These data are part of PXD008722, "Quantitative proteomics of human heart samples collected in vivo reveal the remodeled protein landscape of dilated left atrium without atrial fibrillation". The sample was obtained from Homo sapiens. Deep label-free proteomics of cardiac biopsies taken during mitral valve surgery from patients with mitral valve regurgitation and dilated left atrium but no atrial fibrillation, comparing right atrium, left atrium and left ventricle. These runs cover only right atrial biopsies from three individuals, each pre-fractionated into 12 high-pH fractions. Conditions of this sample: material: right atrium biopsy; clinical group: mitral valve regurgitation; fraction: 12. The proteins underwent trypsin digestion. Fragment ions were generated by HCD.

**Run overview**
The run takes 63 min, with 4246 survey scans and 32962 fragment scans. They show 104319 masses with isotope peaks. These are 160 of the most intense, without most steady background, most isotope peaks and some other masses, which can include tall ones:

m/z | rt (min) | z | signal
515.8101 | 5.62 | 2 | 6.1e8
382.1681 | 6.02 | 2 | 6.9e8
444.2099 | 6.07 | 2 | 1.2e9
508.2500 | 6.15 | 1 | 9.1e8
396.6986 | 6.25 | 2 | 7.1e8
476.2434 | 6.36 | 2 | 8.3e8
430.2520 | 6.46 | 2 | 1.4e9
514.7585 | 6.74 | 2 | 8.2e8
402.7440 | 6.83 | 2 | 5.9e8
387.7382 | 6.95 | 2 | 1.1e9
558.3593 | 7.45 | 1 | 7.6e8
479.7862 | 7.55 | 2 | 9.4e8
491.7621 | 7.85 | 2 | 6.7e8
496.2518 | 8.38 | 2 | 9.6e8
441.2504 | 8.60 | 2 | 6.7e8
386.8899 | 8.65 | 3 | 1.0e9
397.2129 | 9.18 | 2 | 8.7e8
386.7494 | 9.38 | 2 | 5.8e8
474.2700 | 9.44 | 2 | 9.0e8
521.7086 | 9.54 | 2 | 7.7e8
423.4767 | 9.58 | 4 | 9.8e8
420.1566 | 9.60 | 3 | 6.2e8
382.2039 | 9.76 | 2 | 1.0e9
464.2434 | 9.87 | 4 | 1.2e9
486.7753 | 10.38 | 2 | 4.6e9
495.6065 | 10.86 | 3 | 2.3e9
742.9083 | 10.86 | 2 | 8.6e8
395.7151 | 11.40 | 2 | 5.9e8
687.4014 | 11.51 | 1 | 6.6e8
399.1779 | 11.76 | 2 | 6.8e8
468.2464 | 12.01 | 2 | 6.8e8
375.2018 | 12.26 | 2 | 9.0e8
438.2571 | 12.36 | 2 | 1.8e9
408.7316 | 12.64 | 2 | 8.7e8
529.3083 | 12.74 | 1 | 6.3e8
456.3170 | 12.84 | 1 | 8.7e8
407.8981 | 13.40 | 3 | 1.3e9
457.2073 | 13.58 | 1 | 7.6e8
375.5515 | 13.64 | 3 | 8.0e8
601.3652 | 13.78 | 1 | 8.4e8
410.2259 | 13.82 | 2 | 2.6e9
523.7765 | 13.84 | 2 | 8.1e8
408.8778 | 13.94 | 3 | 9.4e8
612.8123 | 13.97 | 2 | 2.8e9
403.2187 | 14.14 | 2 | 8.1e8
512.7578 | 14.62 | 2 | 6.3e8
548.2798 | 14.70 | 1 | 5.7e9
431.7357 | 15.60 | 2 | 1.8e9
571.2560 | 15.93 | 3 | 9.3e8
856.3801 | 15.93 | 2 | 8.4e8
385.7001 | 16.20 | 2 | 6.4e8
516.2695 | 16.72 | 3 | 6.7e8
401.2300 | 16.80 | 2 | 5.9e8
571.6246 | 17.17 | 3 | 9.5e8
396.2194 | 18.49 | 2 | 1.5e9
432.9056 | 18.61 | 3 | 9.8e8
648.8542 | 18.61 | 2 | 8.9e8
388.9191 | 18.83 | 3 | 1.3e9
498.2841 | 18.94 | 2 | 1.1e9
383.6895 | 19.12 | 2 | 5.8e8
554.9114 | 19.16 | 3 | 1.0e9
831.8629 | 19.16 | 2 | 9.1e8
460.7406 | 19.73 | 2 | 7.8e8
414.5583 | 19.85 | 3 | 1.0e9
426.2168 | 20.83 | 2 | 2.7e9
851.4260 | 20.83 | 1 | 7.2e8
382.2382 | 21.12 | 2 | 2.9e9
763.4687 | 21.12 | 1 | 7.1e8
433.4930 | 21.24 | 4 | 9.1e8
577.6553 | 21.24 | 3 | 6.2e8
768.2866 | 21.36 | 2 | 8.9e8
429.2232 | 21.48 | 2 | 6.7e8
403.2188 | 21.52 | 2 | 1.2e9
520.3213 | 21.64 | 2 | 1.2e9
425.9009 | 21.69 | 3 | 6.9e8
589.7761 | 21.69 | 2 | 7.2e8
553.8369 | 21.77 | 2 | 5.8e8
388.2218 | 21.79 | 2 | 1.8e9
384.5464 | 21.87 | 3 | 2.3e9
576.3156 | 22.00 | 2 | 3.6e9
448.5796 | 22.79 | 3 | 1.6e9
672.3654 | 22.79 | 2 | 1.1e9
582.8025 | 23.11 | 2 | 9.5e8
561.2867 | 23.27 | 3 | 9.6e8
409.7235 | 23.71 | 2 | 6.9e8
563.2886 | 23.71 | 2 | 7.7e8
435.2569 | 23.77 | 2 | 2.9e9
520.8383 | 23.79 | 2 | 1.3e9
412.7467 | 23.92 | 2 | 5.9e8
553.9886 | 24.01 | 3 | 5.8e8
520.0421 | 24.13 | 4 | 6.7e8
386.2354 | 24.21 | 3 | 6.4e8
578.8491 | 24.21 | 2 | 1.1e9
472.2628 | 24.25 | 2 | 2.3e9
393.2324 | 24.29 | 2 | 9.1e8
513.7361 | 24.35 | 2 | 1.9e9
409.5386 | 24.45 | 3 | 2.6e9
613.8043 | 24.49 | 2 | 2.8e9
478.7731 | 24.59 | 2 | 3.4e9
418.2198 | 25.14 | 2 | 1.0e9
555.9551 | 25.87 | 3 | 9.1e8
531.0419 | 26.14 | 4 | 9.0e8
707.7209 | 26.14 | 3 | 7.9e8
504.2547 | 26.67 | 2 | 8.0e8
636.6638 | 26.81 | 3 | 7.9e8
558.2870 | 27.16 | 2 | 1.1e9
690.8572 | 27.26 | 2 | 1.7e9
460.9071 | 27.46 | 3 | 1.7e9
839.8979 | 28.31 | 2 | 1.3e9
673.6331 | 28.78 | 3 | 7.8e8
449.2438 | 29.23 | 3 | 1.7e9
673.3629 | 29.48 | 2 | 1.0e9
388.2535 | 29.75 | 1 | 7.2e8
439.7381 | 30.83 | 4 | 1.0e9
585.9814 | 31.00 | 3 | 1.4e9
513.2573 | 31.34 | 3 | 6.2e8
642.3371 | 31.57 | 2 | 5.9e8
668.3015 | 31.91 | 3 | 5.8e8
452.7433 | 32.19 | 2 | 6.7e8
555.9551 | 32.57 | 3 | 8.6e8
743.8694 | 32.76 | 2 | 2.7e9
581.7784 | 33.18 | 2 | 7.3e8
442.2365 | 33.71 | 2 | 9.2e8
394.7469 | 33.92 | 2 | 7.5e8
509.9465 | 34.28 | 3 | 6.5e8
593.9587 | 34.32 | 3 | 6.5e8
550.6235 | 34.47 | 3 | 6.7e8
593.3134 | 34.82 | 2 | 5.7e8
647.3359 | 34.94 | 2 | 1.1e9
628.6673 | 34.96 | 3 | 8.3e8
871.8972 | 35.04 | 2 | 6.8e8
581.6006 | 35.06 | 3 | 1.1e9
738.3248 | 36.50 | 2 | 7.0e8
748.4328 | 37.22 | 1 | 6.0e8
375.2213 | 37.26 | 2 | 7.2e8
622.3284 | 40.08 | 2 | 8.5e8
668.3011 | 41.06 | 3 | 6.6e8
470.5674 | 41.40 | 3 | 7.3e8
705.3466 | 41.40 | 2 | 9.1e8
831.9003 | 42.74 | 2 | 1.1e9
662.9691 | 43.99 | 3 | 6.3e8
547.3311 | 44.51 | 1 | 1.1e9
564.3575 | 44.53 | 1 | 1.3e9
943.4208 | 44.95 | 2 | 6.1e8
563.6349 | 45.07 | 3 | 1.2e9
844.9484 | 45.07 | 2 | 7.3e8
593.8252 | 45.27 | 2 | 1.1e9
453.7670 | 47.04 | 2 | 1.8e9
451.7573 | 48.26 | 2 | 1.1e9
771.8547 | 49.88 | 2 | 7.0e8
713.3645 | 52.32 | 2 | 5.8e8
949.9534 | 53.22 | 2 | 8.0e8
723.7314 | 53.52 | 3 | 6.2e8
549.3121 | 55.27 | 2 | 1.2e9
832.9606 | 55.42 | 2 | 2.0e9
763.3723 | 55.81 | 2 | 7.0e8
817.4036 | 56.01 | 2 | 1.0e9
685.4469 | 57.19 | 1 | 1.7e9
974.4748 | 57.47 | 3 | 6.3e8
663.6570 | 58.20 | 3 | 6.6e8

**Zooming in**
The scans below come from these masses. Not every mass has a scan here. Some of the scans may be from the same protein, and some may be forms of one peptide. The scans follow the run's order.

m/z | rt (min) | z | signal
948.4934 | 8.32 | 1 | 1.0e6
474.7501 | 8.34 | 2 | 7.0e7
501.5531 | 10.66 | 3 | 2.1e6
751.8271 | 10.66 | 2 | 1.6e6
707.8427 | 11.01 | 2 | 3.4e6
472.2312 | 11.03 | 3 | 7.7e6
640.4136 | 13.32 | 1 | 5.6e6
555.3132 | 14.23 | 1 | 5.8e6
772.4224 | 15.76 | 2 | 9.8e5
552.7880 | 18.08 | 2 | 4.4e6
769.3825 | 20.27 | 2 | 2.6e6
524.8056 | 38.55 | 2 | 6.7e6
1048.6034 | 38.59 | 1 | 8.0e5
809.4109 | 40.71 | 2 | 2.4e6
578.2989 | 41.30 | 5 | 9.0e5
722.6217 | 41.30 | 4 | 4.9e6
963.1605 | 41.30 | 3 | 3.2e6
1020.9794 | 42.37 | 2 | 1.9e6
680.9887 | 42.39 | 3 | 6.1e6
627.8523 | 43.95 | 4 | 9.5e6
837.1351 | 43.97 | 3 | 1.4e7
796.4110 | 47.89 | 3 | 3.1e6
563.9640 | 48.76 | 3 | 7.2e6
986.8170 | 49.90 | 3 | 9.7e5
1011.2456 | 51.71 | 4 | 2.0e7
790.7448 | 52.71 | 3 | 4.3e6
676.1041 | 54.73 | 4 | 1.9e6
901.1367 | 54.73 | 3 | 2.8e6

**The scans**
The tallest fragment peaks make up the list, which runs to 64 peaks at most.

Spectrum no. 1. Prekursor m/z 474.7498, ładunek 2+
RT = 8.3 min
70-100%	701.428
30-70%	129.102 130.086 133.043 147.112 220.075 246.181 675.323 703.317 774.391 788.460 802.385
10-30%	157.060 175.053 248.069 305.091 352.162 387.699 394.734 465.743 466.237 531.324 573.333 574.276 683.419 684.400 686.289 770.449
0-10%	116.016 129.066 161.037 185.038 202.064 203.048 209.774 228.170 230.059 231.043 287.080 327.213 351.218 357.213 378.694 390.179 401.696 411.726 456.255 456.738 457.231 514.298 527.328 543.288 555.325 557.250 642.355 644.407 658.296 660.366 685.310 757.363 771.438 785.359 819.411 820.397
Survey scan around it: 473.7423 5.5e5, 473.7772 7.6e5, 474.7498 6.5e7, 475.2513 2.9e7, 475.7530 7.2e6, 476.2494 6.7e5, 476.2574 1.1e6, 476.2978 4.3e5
Proposed sequence: C[+57.0215]SGIREVK
How sure: 0.99
Next best: none found
Protein: Hematopoietic progenitor cell antigen CD34 (CD34, P28906)
Fragment matches: 129.10 (y1-18) | 130.09 (y1-17) | 133.04 (a1) | 147.11 (y1) | 220.08 (a2) | 228.17 (y2-18) | 230.06 (b2-18) | 246.18 (y2) | 248.07 (b2) | 287.08 (b3-18) | 305.09 (b3) | 327.21 (internal GIR) | 351.22 (y6^2+) | 352.16 (b6^2+) | 357.21 (y3-18) | 394.73 (y7^2+) | 401.70 (b7^2+) | 456.26 (internal GIRE) | 465.74 (p-18^2+) | 466.24 (p-17^2+) | 514.30 (y4-17) | 531.32 (y4) | 557.25 (b5-17) | 574.28 (b5) | 644.41 (y5) | 675.32 (a6) | 683.42 (y6-18) | 684.40 (y6-17) | 685.31 (b6-18) | 686.29 (b6-17) | 701.43 (y6) | 703.32 (b6) | 770.45 (y7-18) | 771.44 (y7-17) | 774.39 (a7) | 785.36 (b7-17) | 788.46 (y7) | 802.39 (b7)

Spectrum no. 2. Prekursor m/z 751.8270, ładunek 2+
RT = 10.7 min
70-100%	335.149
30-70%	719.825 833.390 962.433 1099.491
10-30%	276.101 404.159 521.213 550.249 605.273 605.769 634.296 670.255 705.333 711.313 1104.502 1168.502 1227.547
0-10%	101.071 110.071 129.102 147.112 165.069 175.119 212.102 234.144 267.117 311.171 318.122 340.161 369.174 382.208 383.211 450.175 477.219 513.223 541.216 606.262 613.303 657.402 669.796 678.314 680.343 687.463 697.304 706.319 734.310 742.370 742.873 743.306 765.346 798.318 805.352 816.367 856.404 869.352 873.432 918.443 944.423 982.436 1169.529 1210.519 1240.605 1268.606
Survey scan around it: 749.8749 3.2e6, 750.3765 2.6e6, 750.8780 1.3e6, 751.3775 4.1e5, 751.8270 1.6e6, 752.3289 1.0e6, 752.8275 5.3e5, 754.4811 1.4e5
Proposed sequence: M[+15.9949]QQHEQALADC[+57.0215]R
How sure: 0.99
Next best: none found
Protein: E3 ubiquitin-protein ligase CHIP (STUB1, Q9UNE7)
Fragment matches: 101.07 (Imm-Q) | 110.07 (Imm-H) | 175.12 (y1) | 212.10 (b2-64) | 276.10 (b2) | 318.12 (y2-17) | 335.15 (y2) | 340.16 (b3-64) | 404.16 (b3) | 450.18 (y3) | 477.22 (b4-64) | 513.22 (a4) | 521.21 (y4) | 541.22 (b4) | 550.25 (y9^2+) | 605.27 (y10-18^2+) | 605.77 (y10-17^2+) | 606.26 (b5-64) | 634.30 (y5) | 669.80 (y11-17^2+) | 670.26 (b5) | 678.31 (y11^2+) | 705.33 (y6) | 719.83 (p-64^2+) | 743.31 (p-17^2+) | 798.32 (b6) | 805.35 (b7-64) | 816.37 (y7-17) | 833.39 (y7) | 869.35 (b7) | 918.44 (b8-64) | 944.42 (y8-18) | 962.43 (y8) | 982.44 (b8) | 1099.49 (y9) | 1104.50 (b10-64) | 1168.50 (b10) | 1210.52 (y10-17) | 1227.55 (y10)

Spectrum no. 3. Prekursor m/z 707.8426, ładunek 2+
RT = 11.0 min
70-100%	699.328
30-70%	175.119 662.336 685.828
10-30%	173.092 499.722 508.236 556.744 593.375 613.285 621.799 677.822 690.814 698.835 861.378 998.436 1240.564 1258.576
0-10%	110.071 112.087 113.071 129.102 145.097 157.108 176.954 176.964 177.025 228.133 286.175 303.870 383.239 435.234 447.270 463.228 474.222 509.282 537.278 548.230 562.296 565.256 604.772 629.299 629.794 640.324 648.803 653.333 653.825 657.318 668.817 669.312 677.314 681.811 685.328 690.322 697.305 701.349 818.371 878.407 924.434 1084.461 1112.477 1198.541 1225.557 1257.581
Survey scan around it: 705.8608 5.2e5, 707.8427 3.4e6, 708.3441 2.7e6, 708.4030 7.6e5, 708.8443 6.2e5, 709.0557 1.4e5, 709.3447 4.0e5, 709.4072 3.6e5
Proposed sequence: TALNHC[+57.0215]NLC[+57.0215]RR
How sure: 0.99
Next best: none found
Protein: Dynamin-like GTPase OPA1, mitochondrial (OPA1, O60313)
Fragment matches: 110.07 (Imm-H) | 112.09 (Imm-R-17) | 145.10 (a2) | 157.11 (y1-18) | 173.09 (b2) | 175.12 (y1) | 228.13 (internal LN) | 286.18 (b3) | 474.22 (y3-17) | 499.72 (y7-17^2+) | 508.24 (y7^2+) | 509.28 (a5) | 537.28 (b5) | 556.74 (y8-17^2+) | 565.26 (y8^2+) | 613.29 (y9-17^2+) | 621.80 (y9^2+) | 648.80 (y10-17^2+) | 657.32 (y10^2+) | 669.31 (a6) | 697.31 (b6) | 698.84 (p-18^2+) | 699.33 (p-17^2+) | 701.35 (y5-17) | 861.38 (y6-17) | 878.41 (y6) | 924.43 (b8) | 998.44 (y7-17) | 1084.46 (b9) | 1112.48 (y8-17) | 1225.56 (y9-17) | 1240.56 (b10)

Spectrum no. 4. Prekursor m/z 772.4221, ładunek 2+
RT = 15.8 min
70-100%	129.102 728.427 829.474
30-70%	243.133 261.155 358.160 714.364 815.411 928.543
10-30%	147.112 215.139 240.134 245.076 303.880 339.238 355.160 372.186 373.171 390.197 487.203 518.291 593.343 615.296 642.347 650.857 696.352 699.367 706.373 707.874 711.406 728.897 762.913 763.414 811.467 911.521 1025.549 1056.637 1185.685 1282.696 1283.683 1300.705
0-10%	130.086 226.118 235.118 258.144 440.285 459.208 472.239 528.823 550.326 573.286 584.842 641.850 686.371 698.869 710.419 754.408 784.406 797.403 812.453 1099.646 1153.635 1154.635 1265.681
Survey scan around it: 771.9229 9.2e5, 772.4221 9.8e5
Proposed sequence: LEDEKVTPLKENK at M+1
How sure: 0.99
Next best: none found
Protein: Cardiomyopathy-associated protein 5 (CMYA5, Q8N3K9)
Fragment matches: 129.10 (y1-18) | 130.09 (y1-17) | 147.11 (y1) | 215.14 (a2) | 240.13 (internal EK-18) | 243.13 (b2) | 245.08 (internal ED) | 258.14 (internal EK) | 261.16 (y2) | 339.24 (internal PLK) | 358.16 (b3) | 372.19 (y3-18) | 373.17 (y3-17) | 390.20 (y3) | 440.29 (internal TPLK) | 459.21 (a4) | 472.24 (internal DEKV) | 487.20 (b4) | 518.29 (y4) | 528.82 (y9^2+) | 593.34 (y10^2+) | 615.30 (b5) | 641.85 (b11^2+) | 642.35 (y11-17^2+) | 650.86 (y11^2+) | 686.37 (a6) | 696.35 (b6-18) | 698.87 (b12^2+) | 699.37 (b12^2+ isotope) | 706.37 (y12-18^2+) | 710.42 (y6-18) | 711.41 (y6-17) | 714.36 (b6) | 728.43 (y6) | 762.91 (p-18^2+) | 763.41 (p-18^2+ isotope) | 797.40 (b7-18) | 811.47 (y7-18) | 812.45 (y7-17) | 815.41 (b7) | 829.47 (y7) | 911.52 (y8-17) | 928.54 (y8) | 1025.55 (b9) | 1056.64 (y9) | 1153.64 (b10) | 1154.64 (b10 isotope) | 1185.69 (y10) | 1282.70 (b11) | 1283.68 (y11-17) | 1300.71 (y11)

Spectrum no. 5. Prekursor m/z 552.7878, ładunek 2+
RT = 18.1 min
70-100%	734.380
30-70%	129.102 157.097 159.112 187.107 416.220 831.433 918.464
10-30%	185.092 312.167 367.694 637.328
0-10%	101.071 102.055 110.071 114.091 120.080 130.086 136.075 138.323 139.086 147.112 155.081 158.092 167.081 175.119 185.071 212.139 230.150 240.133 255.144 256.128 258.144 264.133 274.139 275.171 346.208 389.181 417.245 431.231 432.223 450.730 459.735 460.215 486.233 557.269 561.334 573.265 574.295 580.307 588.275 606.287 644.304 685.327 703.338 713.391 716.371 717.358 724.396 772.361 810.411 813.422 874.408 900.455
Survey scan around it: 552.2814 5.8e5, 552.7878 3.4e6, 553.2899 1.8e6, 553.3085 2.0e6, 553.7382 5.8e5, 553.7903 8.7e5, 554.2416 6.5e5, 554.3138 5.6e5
Proposed sequence: SVSPPGYAAQK
How sure: 0.99
Next best: none found
Protein: Adenylate cyclase type 5 (ADCY5, O95622)
Fragment matches: 101.07 (Imm-Q) | 129.10 (y1-18) | 130.09 (y1-17) | 136.08 (Imm-Y) | 147.11 (y1) | 155.08 (internal PG) | 157.10 (internal SP-28) | 159.11 (a2) | 167.08 (internal SP-18) | 185.09 (internal SP) | 187.11 (b2) | 256.13 (b3-18) | 258.14 (y2-17) | 274.14 (b3) | 275.17 (y2) | 346.21 (y3) | 367.69 (y7^2+) | 389.18 (internal PGYA) | 416.22 (y8^2+) | 417.25 (y4) | 450.73 (y9-18^2+) | 459.74 (y9^2+) | 460.22 (internal PGYAA) | 486.23 (internal PPGYA) | 557.27 (internal PPGYAA) | 580.31 (y5) | 588.28 (internal PGYAAQ) | 637.33 (y6) | 717.36 (y7-17) | 734.38 (y7) | 831.43 (y8) | 900.46 (y9-18) | 918.46 (y9)

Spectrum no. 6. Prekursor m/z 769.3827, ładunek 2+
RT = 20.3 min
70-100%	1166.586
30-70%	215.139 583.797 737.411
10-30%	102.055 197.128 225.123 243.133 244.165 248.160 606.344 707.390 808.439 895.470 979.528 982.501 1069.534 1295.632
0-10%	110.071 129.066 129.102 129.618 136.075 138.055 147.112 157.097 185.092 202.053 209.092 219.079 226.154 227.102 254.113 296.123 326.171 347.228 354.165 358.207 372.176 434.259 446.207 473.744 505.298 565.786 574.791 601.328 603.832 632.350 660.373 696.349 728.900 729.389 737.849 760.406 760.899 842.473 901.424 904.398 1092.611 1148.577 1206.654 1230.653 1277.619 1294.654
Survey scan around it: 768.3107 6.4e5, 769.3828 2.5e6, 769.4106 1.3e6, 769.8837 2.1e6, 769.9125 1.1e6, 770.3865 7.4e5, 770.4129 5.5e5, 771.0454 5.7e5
Proposed sequence: EIEPSSSTTTASVTK
How sure: 0.99
Next best: none found
Protein: Cardiomyopathy-associated protein 5 (CMYA5, Q8N3K9)
Fragment matches: 102.06 (a1) | 129.10 (y1-18) | 147.11 (y1) | 157.10 (internal PS-28) | 185.09 (internal PS) | 209.09 (internal EP-18) | 215.14 (a2) | 225.12 (b2-18) | 227.10 (internal EP) | 243.13 (b2) | 248.16 (y2) | 347.23 (y3) | 354.17 (b3-18) | 372.18 (b3) | 434.26 (y4) | 505.30 (y5) | 574.79 (y12-18^2+) | 583.80 (y12^2+) | 606.34 (y6) | 696.35 (y14-17^2+) | 707.39 (y7) | 808.44 (y8) | 895.47 (y9) | 982.50 (y10) | 1069.53 (y11) | 1148.58 (y12-18) | 1166.59 (y12) | 1277.62 (y13-18) | 1295.63 (y13)
Likely co-fragmented peptide: AM[+15.9949]INLHIQKDNPK/2 at m/z 769.41, with 219.08 (b2) | 244.17 (y2) | 358.21 (y3) | 446.21 (b4) | 601.33 (y5) | 729.39 (y6) | 842.47 (y7) | 979.53 (y8) | 1092.61 (y9) | 1206.65 (y10) | 1294.65 (b11)

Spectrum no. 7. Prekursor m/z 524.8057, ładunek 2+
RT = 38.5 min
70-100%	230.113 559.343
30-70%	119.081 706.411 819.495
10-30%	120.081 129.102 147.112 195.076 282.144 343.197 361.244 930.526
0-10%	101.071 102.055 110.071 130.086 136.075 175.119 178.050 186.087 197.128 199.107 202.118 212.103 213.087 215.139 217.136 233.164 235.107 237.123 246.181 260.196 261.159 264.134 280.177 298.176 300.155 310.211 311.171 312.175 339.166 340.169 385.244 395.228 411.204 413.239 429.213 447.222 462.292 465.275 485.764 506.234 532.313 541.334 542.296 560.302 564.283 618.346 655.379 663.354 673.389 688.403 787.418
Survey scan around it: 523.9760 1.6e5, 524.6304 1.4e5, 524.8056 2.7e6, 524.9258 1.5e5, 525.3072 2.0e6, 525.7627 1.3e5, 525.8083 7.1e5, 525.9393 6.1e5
Proposed sequence: TQIFPTTIK
How sure: 0.99
Next best: none found
Protein: Cardiomyopathy-associated protein 5 (CMYA5, Q8N3K9)
Fragment matches: 101.07 (Imm-Q) | 120.08 (Imm-F) | 129.10 (y1-18) | 130.09 (y1-17) | 147.11 (y1) | 197.13 (internal TI-18) | 199.11 (internal PT) | 202.12 (a2) | 212.10 (b2-18) | 213.09 (b2-17) | 215.14 (internal TI) | 230.11 (b2) | 233.16 (internal IF-28) | 260.20 (y2) | 261.16 (internal IF) | 280.18 (y5^2+) | 282.14 (internal PTT-18) | 300.16 (internal PTT) | 343.20 (b3) | 361.24 (y3) | 413.24 (internal PTTI) | 447.22 (internal FPTT) | 462.29 (y4) | 465.28 (y8-18^2+) | 541.33 (y5-18) | 559.34 (y5) | 688.40 (y6-18) | 706.41 (y6) | 819.50 (y7) | 930.53 (y8-17)

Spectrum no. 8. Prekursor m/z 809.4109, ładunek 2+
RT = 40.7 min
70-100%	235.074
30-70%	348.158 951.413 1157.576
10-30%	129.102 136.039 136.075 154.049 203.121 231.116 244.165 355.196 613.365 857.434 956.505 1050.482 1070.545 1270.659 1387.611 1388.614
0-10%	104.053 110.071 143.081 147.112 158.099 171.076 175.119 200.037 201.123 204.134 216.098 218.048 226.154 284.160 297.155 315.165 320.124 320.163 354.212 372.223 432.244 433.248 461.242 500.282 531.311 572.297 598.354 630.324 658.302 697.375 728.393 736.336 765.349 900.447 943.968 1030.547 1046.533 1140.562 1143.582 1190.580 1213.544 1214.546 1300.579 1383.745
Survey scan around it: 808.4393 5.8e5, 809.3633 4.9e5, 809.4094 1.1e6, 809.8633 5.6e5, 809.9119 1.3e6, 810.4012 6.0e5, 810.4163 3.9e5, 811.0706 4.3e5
Proposed sequence: SM[+15.9949]ILSNVEDLQQPK
How sure: 0.99
Next best: none found
Protein: Cardiomyopathy-associated protein 5 (CMYA5, Q8N3K9)
Fragment matches: 104.05 (Imm-M) | 129.10 (y1-18) | 147.11 (y1) | 171.08 (b2-64) | 201.12 (internal LS) | 226.15 (y2-18) | 235.07 (b2) | 244.17 (y2) | 284.16 (b3-64) | 297.16 (internal LSN-18) | 315.17 (internal LSN) | 320.16 (a3) | 348.16 (b3) | 354.21 (y3-18) | 355.20 (y3-17) | 372.22 (y3) | 433.25 (a4) | 461.24 (b4) | 500.28 (y4) | 613.37 (y5) | 728.39 (y6) | 857.43 (y7) | 956.51 (y8) | 1070.55 (y9) | 1157.58 (y10) | 1270.66 (y11) | 1383.75 (y12)
Likely co-fragmented peptide: MVSSYVGENAEFER/2 at m/z 809.36, with 175.12 (y1) | 231.12 (b2) | 765.35 (y6) | 951.41 (y8) | 1050.48 (y9) | 1213.54 (y10) | 1300.58 (y11) | 1387.61 (y12)

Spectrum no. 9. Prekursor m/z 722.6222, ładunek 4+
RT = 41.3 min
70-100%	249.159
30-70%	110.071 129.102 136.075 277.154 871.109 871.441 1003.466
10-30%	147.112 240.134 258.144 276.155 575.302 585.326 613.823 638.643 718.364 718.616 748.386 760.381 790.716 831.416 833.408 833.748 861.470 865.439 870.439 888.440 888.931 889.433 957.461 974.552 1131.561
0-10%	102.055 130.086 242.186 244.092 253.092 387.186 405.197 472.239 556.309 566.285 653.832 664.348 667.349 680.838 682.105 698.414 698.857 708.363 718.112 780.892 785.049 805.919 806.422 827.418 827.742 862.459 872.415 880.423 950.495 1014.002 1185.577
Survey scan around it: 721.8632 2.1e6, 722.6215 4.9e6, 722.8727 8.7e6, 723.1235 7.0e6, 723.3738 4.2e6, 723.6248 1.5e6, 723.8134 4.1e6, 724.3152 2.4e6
Proposed sequence: YILKDDILHDTSLTQKDQGQGLEEK
How sure: 0.99
Next best: none found
Protein: Cardiomyopathy-associated protein 5 (CMYA5, Q8N3K9)
Fragment matches: 102.06 (Imm-E) | 110.07 (Imm-H) | 129.10 (y1-18) | 130.09 (y1-17) | 136.08 (Imm-Y) | 147.11 (y1) | 242.19 (internal LK) | 244.09 (internal DQ) | 249.16 (a2) | 253.09 (internal HD) | 258.14 (y2-18) | 276.16 (y2) | 277.15 (b2) | 387.19 (y3-18) | 405.20 (y3) | 472.24 (b12^3+) | 556.31 (b9^2+) | 566.29 (y10^2+) | 575.30 (y5) | 613.82 (b10^2+) | 638.64 (y17^3+) | 664.35 (b11^2+) | 667.35 (b17^3+) | 680.84 (y12^2+) | 698.86 (b12-18^2+) | 718.11 (p-18^4+) | 718.36 (p-17^4+) | 718.62 (p-17^4+ isotope) | 748.39 (b6) | 760.38 (y7) | 780.89 (y14^2+) | 790.72 (y21^3+) | 805.92 (b14-18^2+) | 806.42 (b14-17^2+) | 831.42 (y15^2+) | 833.41 (y22^3+) | 833.75 (y22^3+ isotope) | 861.47 (b7) | 871.11 (y23^3+) | 871.44 (b23^3+) | 880.42 (y16-17^2+) | 888.44 (y8) | 888.93 (y16^2+) | 889.43 (y16^2+ isotope) | 957.46 (y17^2+) | 974.55 (b8) | 1003.47 (y9) | 1014.00 (y18^2+) | 1131.56 (y10)

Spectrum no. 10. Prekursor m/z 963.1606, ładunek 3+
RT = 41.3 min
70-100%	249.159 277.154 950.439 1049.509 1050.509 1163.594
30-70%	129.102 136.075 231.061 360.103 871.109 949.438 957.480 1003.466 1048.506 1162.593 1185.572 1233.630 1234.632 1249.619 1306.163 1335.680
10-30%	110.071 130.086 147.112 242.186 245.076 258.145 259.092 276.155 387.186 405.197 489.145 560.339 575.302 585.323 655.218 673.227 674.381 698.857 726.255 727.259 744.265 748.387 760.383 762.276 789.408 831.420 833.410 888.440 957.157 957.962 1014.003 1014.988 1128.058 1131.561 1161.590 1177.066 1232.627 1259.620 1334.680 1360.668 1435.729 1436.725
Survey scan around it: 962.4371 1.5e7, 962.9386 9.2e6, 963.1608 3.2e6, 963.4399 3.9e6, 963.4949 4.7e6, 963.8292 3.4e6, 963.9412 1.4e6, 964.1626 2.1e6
The same neutral mass as scan 9, at another charge and at about the same time. The peaks in common include that scan's y7, y8, y9, y10, y15^2+, y18^2+, y22^3+ and y23^3+.
Proposed sequence: YILKDDILHDTSLTQKDQGQGLEEK
How sure: 0.99
Next best: none found
Protein: Cardiomyopathy-associated protein 5 (CMYA5, Q8N3K9)
Fragment matches: 110.07 (Imm-H) | 129.10 (y1-18) | 130.09 (y1-17) | 136.08 (Imm-Y) | 147.11 (y1) | 231.06 (internal DD) | 242.19 (internal LK) | 249.16 (a2) | 258.15 (y2-18) | 259.09 (internal EE) | 276.16 (y2) | 277.15 (b2) | 387.19 (y3-18) | 405.20 (y3) | 575.30 (y5) | 698.86 (b12-18^2+) | 748.39 (b6) | 760.38 (y7) | 831.42 (y15^2+) | 833.41 (y22^3+) | 871.11 (y23^3+) | 888.44 (y8) | 957.16 (p-18^3+) | 1003.47 (y9) | 1014.00 (y18^2+) | 1128.06 (y20^2+) | 1131.56 (y10) | 1185.57 (y21^2+) | 1233.63 (b22-17^2+) | 1249.62 (y22^2+) | 1259.62 (y11) | 1306.16 (y23^2+) | 1360.67 (y12)

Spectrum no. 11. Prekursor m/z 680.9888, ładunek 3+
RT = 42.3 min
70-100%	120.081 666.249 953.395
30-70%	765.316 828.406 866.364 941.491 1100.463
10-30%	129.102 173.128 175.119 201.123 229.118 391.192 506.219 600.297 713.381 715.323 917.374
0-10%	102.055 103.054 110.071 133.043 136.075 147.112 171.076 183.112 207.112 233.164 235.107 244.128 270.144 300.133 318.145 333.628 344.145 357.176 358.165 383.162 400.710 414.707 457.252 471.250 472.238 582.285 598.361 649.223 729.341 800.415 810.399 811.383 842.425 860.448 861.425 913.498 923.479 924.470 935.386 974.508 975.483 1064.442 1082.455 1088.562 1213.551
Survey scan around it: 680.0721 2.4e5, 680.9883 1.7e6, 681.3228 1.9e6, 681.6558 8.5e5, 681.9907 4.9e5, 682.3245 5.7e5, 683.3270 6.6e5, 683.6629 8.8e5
Proposed sequence: VEDKQDLLFSTVC[+57.0215]DSER
How sure: 0.99
Next best: none found
Protein: Cardiomyopathy-associated protein 5 (CMYA5, Q8N3K9)
Fragment matches: 102.06 (Imm-E) | 120.08 (Imm-F) | 133.04 (Imm-C(cam)) | 175.12 (y1) | 201.12 (a2) | 207.11 (internal FS-28) | 229.12 (b2) | 235.11 (internal FS) | 244.13 (internal DK) | 333.63 (y5^2+) | 344.15 (b3) | 357.18 (internal QDL) | 358.17 (b6^2+) | 383.16 (y6^2+) | 391.19 (y3) | 414.71 (b7^2+) | 471.25 (b8^2+) | 472.24 (b4) | 506.22 (y4) | 582.29 (b5-18) | 600.30 (b5) | 649.22 (y5-17) | 666.25 (y5) | 715.32 (b6) | 765.32 (y6) | 800.42 (a7) | 810.40 (b7-18) | 811.38 (b7-17) | 828.41 (b7) | 866.36 (y7) | 913.50 (a8) | 923.48 (b8-18) | 924.47 (b8-17) | 935.39 (y8-18) | 941.49 (b8) | 953.40 (y8) | 1082.46 (y9-18) | 1088.56 (b9) | 1100.46 (y9) | 1213.55 (y10)

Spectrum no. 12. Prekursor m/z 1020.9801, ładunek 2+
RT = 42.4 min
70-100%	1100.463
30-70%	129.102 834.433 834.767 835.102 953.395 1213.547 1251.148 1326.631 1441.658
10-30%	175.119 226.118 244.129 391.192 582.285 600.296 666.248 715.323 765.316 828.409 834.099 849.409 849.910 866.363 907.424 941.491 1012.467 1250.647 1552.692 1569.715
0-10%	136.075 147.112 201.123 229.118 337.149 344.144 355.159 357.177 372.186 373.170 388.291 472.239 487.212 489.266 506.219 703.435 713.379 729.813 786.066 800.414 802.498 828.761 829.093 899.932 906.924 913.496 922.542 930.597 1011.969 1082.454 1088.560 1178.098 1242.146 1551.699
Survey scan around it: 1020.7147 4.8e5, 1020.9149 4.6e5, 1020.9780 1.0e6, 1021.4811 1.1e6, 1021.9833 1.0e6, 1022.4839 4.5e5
The same neutral mass as scan 11, at another charge and at about the same time. The peaks in common include that scan's y3, y4, y5, y6, y7, y8, y9 and y10.
Proposed sequence: VEDKQDLLFSTVC[+57.0215]DSER
How sure: 0.99
Next best: none found
Protein: Cardiomyopathy-associated protein 5 (CMYA5, Q8N3K9)
Fragment matches: 175.12 (y1) | 201.12 (a2) | 229.12 (b2) | 244.13 (internal DK) | 344.14 (b3) | 355.16 (internal EDK-18) | 357.18 (internal QDL) | 372.19 (internal DKQ) | 373.17 (internal EDK) | 391.19 (y3) | 472.24 (b4) | 487.21 (internal DKQD) | 489.27 (internal DLLF) | 506.22 (y4) | 582.29 (b5-18) | 600.30 (b5) | 666.25 (y5) | 715.32 (b6) | 765.32 (y6) | 800.41 (a7) | 828.41 (b7) | 849.41 (y14^2+) | 849.91 (y14^2+ isotope) | 866.36 (y7) | 906.92 (y15^2+) | 907.42 (y15^2+ isotope) | 913.50 (a8) | 941.49 (b8) | 953.40 (y8) | 1011.97 (p-18^2+) | 1012.47 (p-17^2+) | 1082.45 (y9-18) | 1088.56 (b9) | 1100.46 (y9) | 1213.55 (y10) | 1326.63 (y11) | 1441.66 (y12) | 1551.70 (y13-18) | 1552.69 (y13-17) | 1569.72 (y13)

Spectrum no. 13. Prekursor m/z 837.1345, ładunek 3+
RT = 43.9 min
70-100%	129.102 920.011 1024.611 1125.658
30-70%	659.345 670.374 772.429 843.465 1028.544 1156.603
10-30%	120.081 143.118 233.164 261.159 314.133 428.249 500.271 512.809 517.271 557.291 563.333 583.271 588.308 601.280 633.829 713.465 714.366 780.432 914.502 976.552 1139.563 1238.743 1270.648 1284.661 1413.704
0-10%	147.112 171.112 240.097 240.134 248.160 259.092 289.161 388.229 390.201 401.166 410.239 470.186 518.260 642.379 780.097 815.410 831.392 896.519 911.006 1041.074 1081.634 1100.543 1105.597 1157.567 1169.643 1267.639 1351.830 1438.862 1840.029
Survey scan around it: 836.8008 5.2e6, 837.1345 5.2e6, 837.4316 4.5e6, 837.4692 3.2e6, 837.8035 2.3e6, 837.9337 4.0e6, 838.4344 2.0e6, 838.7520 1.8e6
Proposed sequence: AVKEEIPTDSSLITPVDRPVLTK at M+1
How sure: 0.99
Next best: none found
Protein: Cardiomyopathy-associated protein 5 (CMYA5, Q8N3K9)
Fragment matches: 129.10 (y1-18) | 143.12 (a2) | 147.11 (y1) | 171.11 (b2) | 248.16 (y2) | 259.09 (internal EE) | 314.13 (internal PTD) | 401.17 (internal PTDS) | 410.24 (b4-18) | 428.25 (b4) | 500.27 (internal KEEI) | 512.81 (y9^2+) | 557.29 (b5) | 563.33 (y10^2+) | 601.28 (internal PTDSSL) | 642.38 (a6) | 670.37 (b6) | 713.47 (y6) | 780.10 (y21^3+) | 780.43 (y21^3+ isotope) | 911.01 (y17-18^2+) | 920.01 (y17^2+) | 976.55 (y18^2+) | 1024.61 (y9) | 1041.07 (y19^2+) | 1105.60 (y20^2+) | 1125.66 (y10) | 1139.56 (b11-18) | 1157.57 (b11) | 1169.64 (y21^2+) | 1238.74 (y11) | 1270.65 (b12) | 1351.83 (y12) | 1438.86 (y13)

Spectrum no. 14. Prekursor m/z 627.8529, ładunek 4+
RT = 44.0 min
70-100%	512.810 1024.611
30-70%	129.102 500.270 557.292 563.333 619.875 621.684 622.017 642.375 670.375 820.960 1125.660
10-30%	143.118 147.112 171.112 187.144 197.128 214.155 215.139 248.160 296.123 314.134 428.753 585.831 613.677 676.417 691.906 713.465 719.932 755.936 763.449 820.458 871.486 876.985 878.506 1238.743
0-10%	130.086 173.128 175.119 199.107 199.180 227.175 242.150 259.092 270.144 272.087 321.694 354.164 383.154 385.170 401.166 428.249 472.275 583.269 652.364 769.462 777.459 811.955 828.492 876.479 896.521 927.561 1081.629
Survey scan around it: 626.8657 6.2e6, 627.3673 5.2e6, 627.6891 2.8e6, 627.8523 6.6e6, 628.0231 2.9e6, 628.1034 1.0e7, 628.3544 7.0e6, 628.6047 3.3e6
Proposed sequence: AVKEEIPTDSSLITPVDRPVLTK
How sure: 0.99
Next best: none found
Protein: Cardiomyopathy-associated protein 5 (CMYA5, Q8N3K9)
Fragment matches: 129.10 (y1-18) | 130.09 (y1-17) | 143.12 (a2) | 147.11 (y1) | 171.11 (b2) | 187.14 (internal IT-28) | 197.13 (internal PV) | 199.11 (internal PT) | 199.18 (internal LI-28) | 215.14 (internal IT) | 227.18 (internal LI) | 248.16 (y2) | 259.09 (internal EE) | 270.14 (b5-18^2+) | 296.12 (internal PTD-18) | 314.13 (internal PTD) | 401.17 (internal PTDS) | 428.25 (b4) | 500.27 (internal KEEI) | 512.81 (y9^2+) | 557.29 (b5) | 563.33 (y10^2+) | 613.68 (y17^3+) | 619.88 (y11^2+) | 652.36 (b6-18) | 670.38 (b6) | 676.42 (y12^2+) | 713.47 (y6) | 719.93 (y13^2+) | 763.45 (y14^2+) | 811.96 (y15-18^2+) | 820.96 (y15^2+) | 828.49 (y7) | 871.49 (y16^2+) | 927.56 (y8) | 1024.61 (y9) | 1125.66 (y10) | 1238.74 (y11)

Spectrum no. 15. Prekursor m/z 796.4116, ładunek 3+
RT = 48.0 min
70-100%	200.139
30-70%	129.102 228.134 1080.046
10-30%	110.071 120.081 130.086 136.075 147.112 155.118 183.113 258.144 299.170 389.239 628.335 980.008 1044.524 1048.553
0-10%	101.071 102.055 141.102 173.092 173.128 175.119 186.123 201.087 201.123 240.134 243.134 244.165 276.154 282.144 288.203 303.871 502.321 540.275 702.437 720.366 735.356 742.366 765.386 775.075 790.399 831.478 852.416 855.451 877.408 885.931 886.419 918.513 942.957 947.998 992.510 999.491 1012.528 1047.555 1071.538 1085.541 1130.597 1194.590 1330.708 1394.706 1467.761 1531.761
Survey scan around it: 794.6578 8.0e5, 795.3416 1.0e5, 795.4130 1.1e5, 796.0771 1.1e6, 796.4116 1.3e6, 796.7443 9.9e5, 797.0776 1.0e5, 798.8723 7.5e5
Proposed sequence: NIAEGKEIHSLM[+15.9949]ESESLLLEK at M+1
How sure: 0.99
Next best: none found
Protein: Cardiomyopathy-associated protein 5 (CMYA5, Q8N3K9)
Fragment matches: 102.06 (Imm-E) | 110.07 (Imm-H) | 129.10 (y1-18) | 130.09 (y1-17) | 147.11 (y1) | 173.09 (internal AE-28) | 173.13 (internal SL-28) | 183.11 (internal SL-18) | 186.12 (internal GK) | 200.14 (a2) | 201.09 (internal AE) | 201.12 (internal SL) | 228.13 (b2) | 243.13 (internal EI) | 258.14 (y2-18) | 276.15 (y2) | 282.14 (b3-17) | 299.17 (b3) | 389.24 (y3) | 502.32 (y4) | 540.28 (b10^2+) | 702.44 (y6) | 720.37 (y19^3+) | 742.37 (b7) | 790.40 (p-17^3+) | 831.48 (y7) | 855.45 (b8) | 877.41 (b16-18^2+) | 886.42 (b16^2+) | 918.51 (y8) | 942.96 (b17^2+) | 980.01 (y17^2+) | 992.51 (b9) | 999.49 (b18^2+) | 1012.53 (y18-64^2+) | 1044.52 (y18^2+) | 1047.56 (y9) | 1048.55 (y9 isotope) | 1071.54 (y19-17^2+) | 1080.05 (y19^2+) | 1130.60 (y10-64) | 1194.59 (y10) | 1330.71 (y12-64) | 1394.71 (y12) | 1467.76 (y13-64) | 1531.76 (y13)

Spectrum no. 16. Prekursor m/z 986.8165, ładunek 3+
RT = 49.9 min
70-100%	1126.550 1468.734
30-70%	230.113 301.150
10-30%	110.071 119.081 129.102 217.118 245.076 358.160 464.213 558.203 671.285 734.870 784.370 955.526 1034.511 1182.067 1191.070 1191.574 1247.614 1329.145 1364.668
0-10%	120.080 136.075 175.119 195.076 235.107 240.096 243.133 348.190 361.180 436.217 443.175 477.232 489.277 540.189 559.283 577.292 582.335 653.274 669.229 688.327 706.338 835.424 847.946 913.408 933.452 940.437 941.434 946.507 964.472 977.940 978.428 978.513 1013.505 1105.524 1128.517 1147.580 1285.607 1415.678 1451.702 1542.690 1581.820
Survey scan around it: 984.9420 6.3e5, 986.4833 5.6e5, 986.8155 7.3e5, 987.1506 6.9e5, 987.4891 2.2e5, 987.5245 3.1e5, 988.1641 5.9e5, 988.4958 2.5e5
Proposed sequence: TQAYLEPESEDLIPSHLTSEVEKGER at M+1
How sure: 0.99
Next best: none found
Protein: Cardiomyopathy-associated protein 5 (CMYA5, Q8N3K9)
Fragment matches: 110.07 (Imm-H) | 136.08 (Imm-Y) | 175.12 (y1) | 230.11 (b2) | 235.11 (internal AY) | 243.13 (internal LE) | 245.08 (internal ED) | 301.15 (b3) | 348.19 (internal AYL) | 358.16 (internal EDL) | 361.18 (y3) | 436.22 (a4) | 443.18 (internal EPES) | 464.21 (b4) | 477.23 (internal AYLE) | 489.28 (y4) | 558.20 (internal PESED) | 559.28 (b5-18) | 577.29 (b5) | 671.29 (internal PESEDL) | 688.33 (b6-18) | 706.34 (b6) | 734.87 (y13^2+) | 847.95 (y15^2+) | 933.45 (y8) | 1013.51 (y18^2+) | 1034.51 (y9) | 1126.55 (y20^2+) | 1182.07 (y21-18^2+) | 1191.07 (y21^2+) | 1191.57 (y21^2+ isotope) | 1247.61 (y22^2+) | 1329.15 (y23^2+) | 1364.67 (y24^2+) | 1451.70 (y13-17) | 1468.73 (y13) | 1581.82 (y14)

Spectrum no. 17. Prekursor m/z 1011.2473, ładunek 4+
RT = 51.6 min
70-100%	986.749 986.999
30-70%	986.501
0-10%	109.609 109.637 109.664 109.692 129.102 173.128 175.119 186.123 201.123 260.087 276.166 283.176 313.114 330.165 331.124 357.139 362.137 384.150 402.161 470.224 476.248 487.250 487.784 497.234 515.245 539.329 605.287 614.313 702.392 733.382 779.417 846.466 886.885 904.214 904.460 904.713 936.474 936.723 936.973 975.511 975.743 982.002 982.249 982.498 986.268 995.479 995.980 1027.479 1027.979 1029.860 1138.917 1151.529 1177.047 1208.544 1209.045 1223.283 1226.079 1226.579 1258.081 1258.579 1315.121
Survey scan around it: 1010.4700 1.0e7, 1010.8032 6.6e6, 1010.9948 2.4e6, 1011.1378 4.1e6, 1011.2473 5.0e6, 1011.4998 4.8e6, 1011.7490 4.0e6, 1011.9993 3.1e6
Proposed sequence: LEDGPKFLKSGDAAIVDM[+15.9949]VPGKPMC[+57.0215]VESFSDYPPLGR at M+3
How sure: 0.30
Next best: LEDGPKFLKSGDAAIVDMVPGKPM[+15.9949]C[+57.0215]VESFSDYPPLGR at M+3 - 0.20; LEDGPKFLKSGDAAIVDMVP[+15.9949]GKPMC[+57.0215]VESFSDYPPLGR at M+3 - 0.05
Protein: Elongation factor 1-alpha 1 (EEF1A1, P68104) (or a close relative), if the peptide is right
Fragment matches under the best match: 175.12 (y1) | 330.17 (a3) | 539.33 (y5) | 702.39 (y6) | 904.46 (y8)

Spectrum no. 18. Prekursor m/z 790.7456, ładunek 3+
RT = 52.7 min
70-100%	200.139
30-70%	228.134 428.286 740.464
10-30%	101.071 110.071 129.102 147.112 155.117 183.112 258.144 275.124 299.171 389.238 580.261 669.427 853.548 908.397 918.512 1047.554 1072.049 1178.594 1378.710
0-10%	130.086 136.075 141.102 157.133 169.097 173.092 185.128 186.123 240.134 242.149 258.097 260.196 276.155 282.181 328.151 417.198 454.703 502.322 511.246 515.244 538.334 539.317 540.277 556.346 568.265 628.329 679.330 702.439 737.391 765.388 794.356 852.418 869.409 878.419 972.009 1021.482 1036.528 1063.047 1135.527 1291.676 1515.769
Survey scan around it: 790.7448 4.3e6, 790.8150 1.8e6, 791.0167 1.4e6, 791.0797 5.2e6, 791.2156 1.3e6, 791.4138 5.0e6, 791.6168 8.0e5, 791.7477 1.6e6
Proposed sequence: NIAEGKEIHSLMESESLLLEK
How sure: 0.99
Next best: none found
Protein: Cardiomyopathy-associated protein 5 (CMYA5, Q8N3K9)
Fragment matches: 110.07 (Imm-H) | 129.10 (y1-18) | 130.09 (y1-17) | 147.11 (y1) | 157.13 (internal IA-28) | 185.13 (internal IA) | 186.12 (internal GK) | 200.14 (a2) | 228.13 (b2) | 258.14 (y2-18) | 276.16 (y2) | 299.17 (b3) | 389.24 (y3) | 417.20 (internal SESL) | 502.32 (y4) | 540.28 (b10^2+) | 702.44 (y6) | 869.41 (b16-18^2+) | 878.42 (b16^2+) | 918.51 (y8) | 972.01 (y17^2+) | 1036.53 (y18^2+) | 1047.55 (y9) | 1063.05 (y19-18^2+) | 1072.05 (y19^2+) | 1178.59 (y10) | 1291.68 (y11) | 1378.71 (y12) | 1515.77 (y13)

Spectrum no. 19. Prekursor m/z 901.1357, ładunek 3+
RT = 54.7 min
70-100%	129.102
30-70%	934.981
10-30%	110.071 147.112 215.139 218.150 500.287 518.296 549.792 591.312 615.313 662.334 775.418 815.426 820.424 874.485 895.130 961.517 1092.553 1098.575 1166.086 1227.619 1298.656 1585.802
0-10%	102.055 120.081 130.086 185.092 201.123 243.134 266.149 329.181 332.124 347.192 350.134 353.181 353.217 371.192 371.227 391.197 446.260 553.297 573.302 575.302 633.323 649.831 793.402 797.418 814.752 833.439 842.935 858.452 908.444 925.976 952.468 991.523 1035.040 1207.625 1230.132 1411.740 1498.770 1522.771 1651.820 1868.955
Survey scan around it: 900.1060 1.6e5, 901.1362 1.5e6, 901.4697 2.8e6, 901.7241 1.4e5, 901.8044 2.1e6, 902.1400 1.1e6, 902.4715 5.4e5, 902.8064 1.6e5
Proposed sequence: EIKFDSLPSVSSIAEHSVLSEVEAK
How sure: 0.99
Next best: none found
Protein: Cardiomyopathy-associated protein 5 (CMYA5, Q8N3K9)
Fragment matches: 102.06 (a1) | 110.07 (Imm-H) | 120.08 (Imm-F) | 129.10 (y1-18) | 130.09 (y1-17) | 147.11 (y1) | 185.09 (internal PS) | 201.12 (y2-17) | 215.14 (a2) | 218.15 (y2) | 243.13 (b2) | 329.18 (y3-18) | 332.12 (internal FDS-18) | 347.19 (y3) | 350.13 (internal FDS) | 353.22 (b3-18) | 371.19 (internal PSVS) | 371.23 (b3) | 391.20 (internal KFD) | 446.26 (y4) | 500.29 (b4-18) | 518.30 (b4) | 549.79 (y10^2+) | 575.30 (y5) | 615.31 (b5-18) | 633.32 (b5) | 649.83 (y12^2+) | 662.33 (y6) | 775.42 (y7) | 793.40 (y15^2+) | 815.43 (b7-18) | 820.42 (y23^3+) | 833.44 (b7) | 842.94 (y16^2+) | 874.49 (y8) | 895.13 (p-18^3+) | 925.98 (y18-18^2+) | 934.98 (y18^2+) | 961.52 (y9) | 991.52 (y19^2+) | 1035.04 (y20^2+) | 1092.55 (y21^2+) | 1098.58 (y10) | 1166.09 (y22^2+) | 1227.62 (y11) | 1230.13 (y23^2+) | 1298.66 (y12) | 1411.74 (y13) | 1498.77 (y14) | 1585.80 (y15) | 1868.96 (y18)

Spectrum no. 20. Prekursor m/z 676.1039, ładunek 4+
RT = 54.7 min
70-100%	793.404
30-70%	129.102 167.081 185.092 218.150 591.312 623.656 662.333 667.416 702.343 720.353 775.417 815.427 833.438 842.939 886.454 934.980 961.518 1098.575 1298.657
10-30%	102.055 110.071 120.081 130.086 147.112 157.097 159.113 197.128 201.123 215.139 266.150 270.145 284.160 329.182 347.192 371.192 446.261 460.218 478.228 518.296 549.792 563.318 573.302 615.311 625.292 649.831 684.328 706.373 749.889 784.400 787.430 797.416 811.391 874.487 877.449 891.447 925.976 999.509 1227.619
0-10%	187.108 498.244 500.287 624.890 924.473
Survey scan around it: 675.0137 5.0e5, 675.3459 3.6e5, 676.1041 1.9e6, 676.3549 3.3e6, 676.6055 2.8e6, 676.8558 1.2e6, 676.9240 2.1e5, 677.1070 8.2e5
The same neutral mass as scan 19, in a different charge state and at about the same time. Shared peaks include scan 19's y10, y10^2+, y11, y12, y12^2+, y15^2+, y16^2+ and y18^2+.
Proposed sequence: EIKFDSLPSVSSIAEHSVLSEVEAK
How sure: 0.99
Next best: none found
Protein: Cardiomyopathy-associated protein 5 (CMYA5, Q8N3K9)
Fragment matches: 102.06 (a1) | 110.07 (Imm-H) | 120.08 (Imm-F) | 129.10 (y1-18) | 130.09 (y1-17) | 147.11 (y1) | 157.10 (internal PS-28) | 159.11 (internal SV-28) | 167.08 (internal PS-18) | 185.09 (internal PS) | 187.11 (internal SV) | 201.12 (y2-17) | 215.14 (a2) | 218.15 (y2) | 266.15 (internal PSV-18) | 284.16 (internal PSV) | 329.18 (y3-18) | 347.19 (y3) | 371.19 (internal PSVS) | 446.26 (y4) | 478.23 (internal KFDS) | 500.29 (b4-18) | 518.30 (b4) | 549.79 (y10^2+) | 615.31 (b5-18) | 623.66 (y18^3+) | 649.83 (y12^2+) | 662.33 (y6) | 702.34 (b6-18) | 706.37 (y13^2+) | 720.35 (b6) | 749.89 (y14^2+) | 775.42 (y7) | 784.40 (y15-18^2+) | 793.40 (y15^2+) | 815.43 (b7-18) | 833.44 (b7) | 842.94 (y16^2+) | 874.49 (y8) | 877.45 (y17-18^2+) | 886.45 (y17^2+) | 925.98 (y18-18^2+) | 934.98 (y18^2+) | 961.52 (y9) | 999.51 (b9-18) | 1098.58 (y10) | 1227.62 (y11) | 1298.66 (y12)

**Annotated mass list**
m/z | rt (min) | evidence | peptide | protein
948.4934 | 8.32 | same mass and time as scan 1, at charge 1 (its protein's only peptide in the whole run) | C[+57.0215]SGIREVK | CD34 (rests on one peptide)
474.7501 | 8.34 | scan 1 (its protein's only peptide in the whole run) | C[+57.0215]SGIREVK | CD34 (rests on one peptide)
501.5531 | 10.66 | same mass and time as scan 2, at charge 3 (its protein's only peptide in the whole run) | M[+15.9949]QQHEQALADC[+57.0215]R | STUB1 (rests on one peptide)
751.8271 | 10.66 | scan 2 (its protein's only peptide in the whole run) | M[+15.9949]QQHEQALADC[+57.0215]R | STUB1 (rests on one peptide)
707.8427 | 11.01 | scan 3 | TALNHC[+57.0215]NLC[+57.0215]RR | OPA1
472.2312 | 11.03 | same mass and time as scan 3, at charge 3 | TALNHC[+57.0215]NLC[+57.0215]RR | OPA1
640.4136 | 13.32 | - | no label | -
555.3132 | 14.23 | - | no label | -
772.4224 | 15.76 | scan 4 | LEDEKVTPLKENK at M+1 | CMYA5
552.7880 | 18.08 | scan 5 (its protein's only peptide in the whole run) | SVSPPGYAAQK | ADCY5 (rests on one peptide)
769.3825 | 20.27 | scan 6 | EIEPSSSTTTASVTK | CMYA5
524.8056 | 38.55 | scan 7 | TQIFPTTIK | CMYA5
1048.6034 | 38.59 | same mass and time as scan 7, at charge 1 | TQIFPTTIK | CMYA5
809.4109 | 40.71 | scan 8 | SM[+15.9949]ILSNVEDLQQPK | CMYA5
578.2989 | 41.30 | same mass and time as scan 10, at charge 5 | YILKDDILHDTSLTQKDQGQGLEEK | CMYA5
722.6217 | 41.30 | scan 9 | YILKDDILHDTSLTQKDQGQGLEEK | CMYA5
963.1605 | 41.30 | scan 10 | YILKDDILHDTSLTQKDQGQGLEEK | CMYA5
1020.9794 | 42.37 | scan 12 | VEDKQDLLFSTVC[+57.0215]DSER | CMYA5
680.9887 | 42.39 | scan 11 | VEDKQDLLFSTVC[+57.0215]DSER | CMYA5
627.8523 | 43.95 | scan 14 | AVKEEIPTDSSLITPVDRPVLTK | CMYA5
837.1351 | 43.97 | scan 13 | AVKEEIPTDSSLITPVDRPVLTK at M+1 | CMYA5
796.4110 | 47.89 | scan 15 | NIAEGKEIHSLM[+15.9949]ESESLLLEK at M+1 | CMYA5
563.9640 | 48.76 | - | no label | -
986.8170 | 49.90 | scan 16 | TQAYLEPESEDLIPSHLTSEVEKGER at M+1 | CMYA5
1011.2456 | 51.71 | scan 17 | LEDGPKFLKSGDAAIVDM[+15.9949]VPGKPMC[+57.0215]VESFSDYPPLGR at M+3 (only a guess) | EEF1A1 (or a close relative), if the peptide is right
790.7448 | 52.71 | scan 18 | NIAEGKEIHSLMESESLLLEK | CMYA5
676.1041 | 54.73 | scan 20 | EIKFDSLPSVSSIAEHSVLSEVEAK | CMYA5
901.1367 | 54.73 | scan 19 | EIKFDSLPSVSSIAEHSVLSEVEAK | CMYA5

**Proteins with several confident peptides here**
- Scans 4, 6, 7, 8, 9, 10, 11, 12, 13, 14, 15, 16, 18, 19 and 20: 10 peptides of Cardiomyopathy-associated protein 5 (CMYA5, Q8N3K9). These scans cover residues 1115-1140, 1346-1360, 1368-1390, 1442-1466, 1491-1507, 2003-2023, 2266-2279, 3008-3020, 3168-3176 and 3241-3265 of its 4069 residues.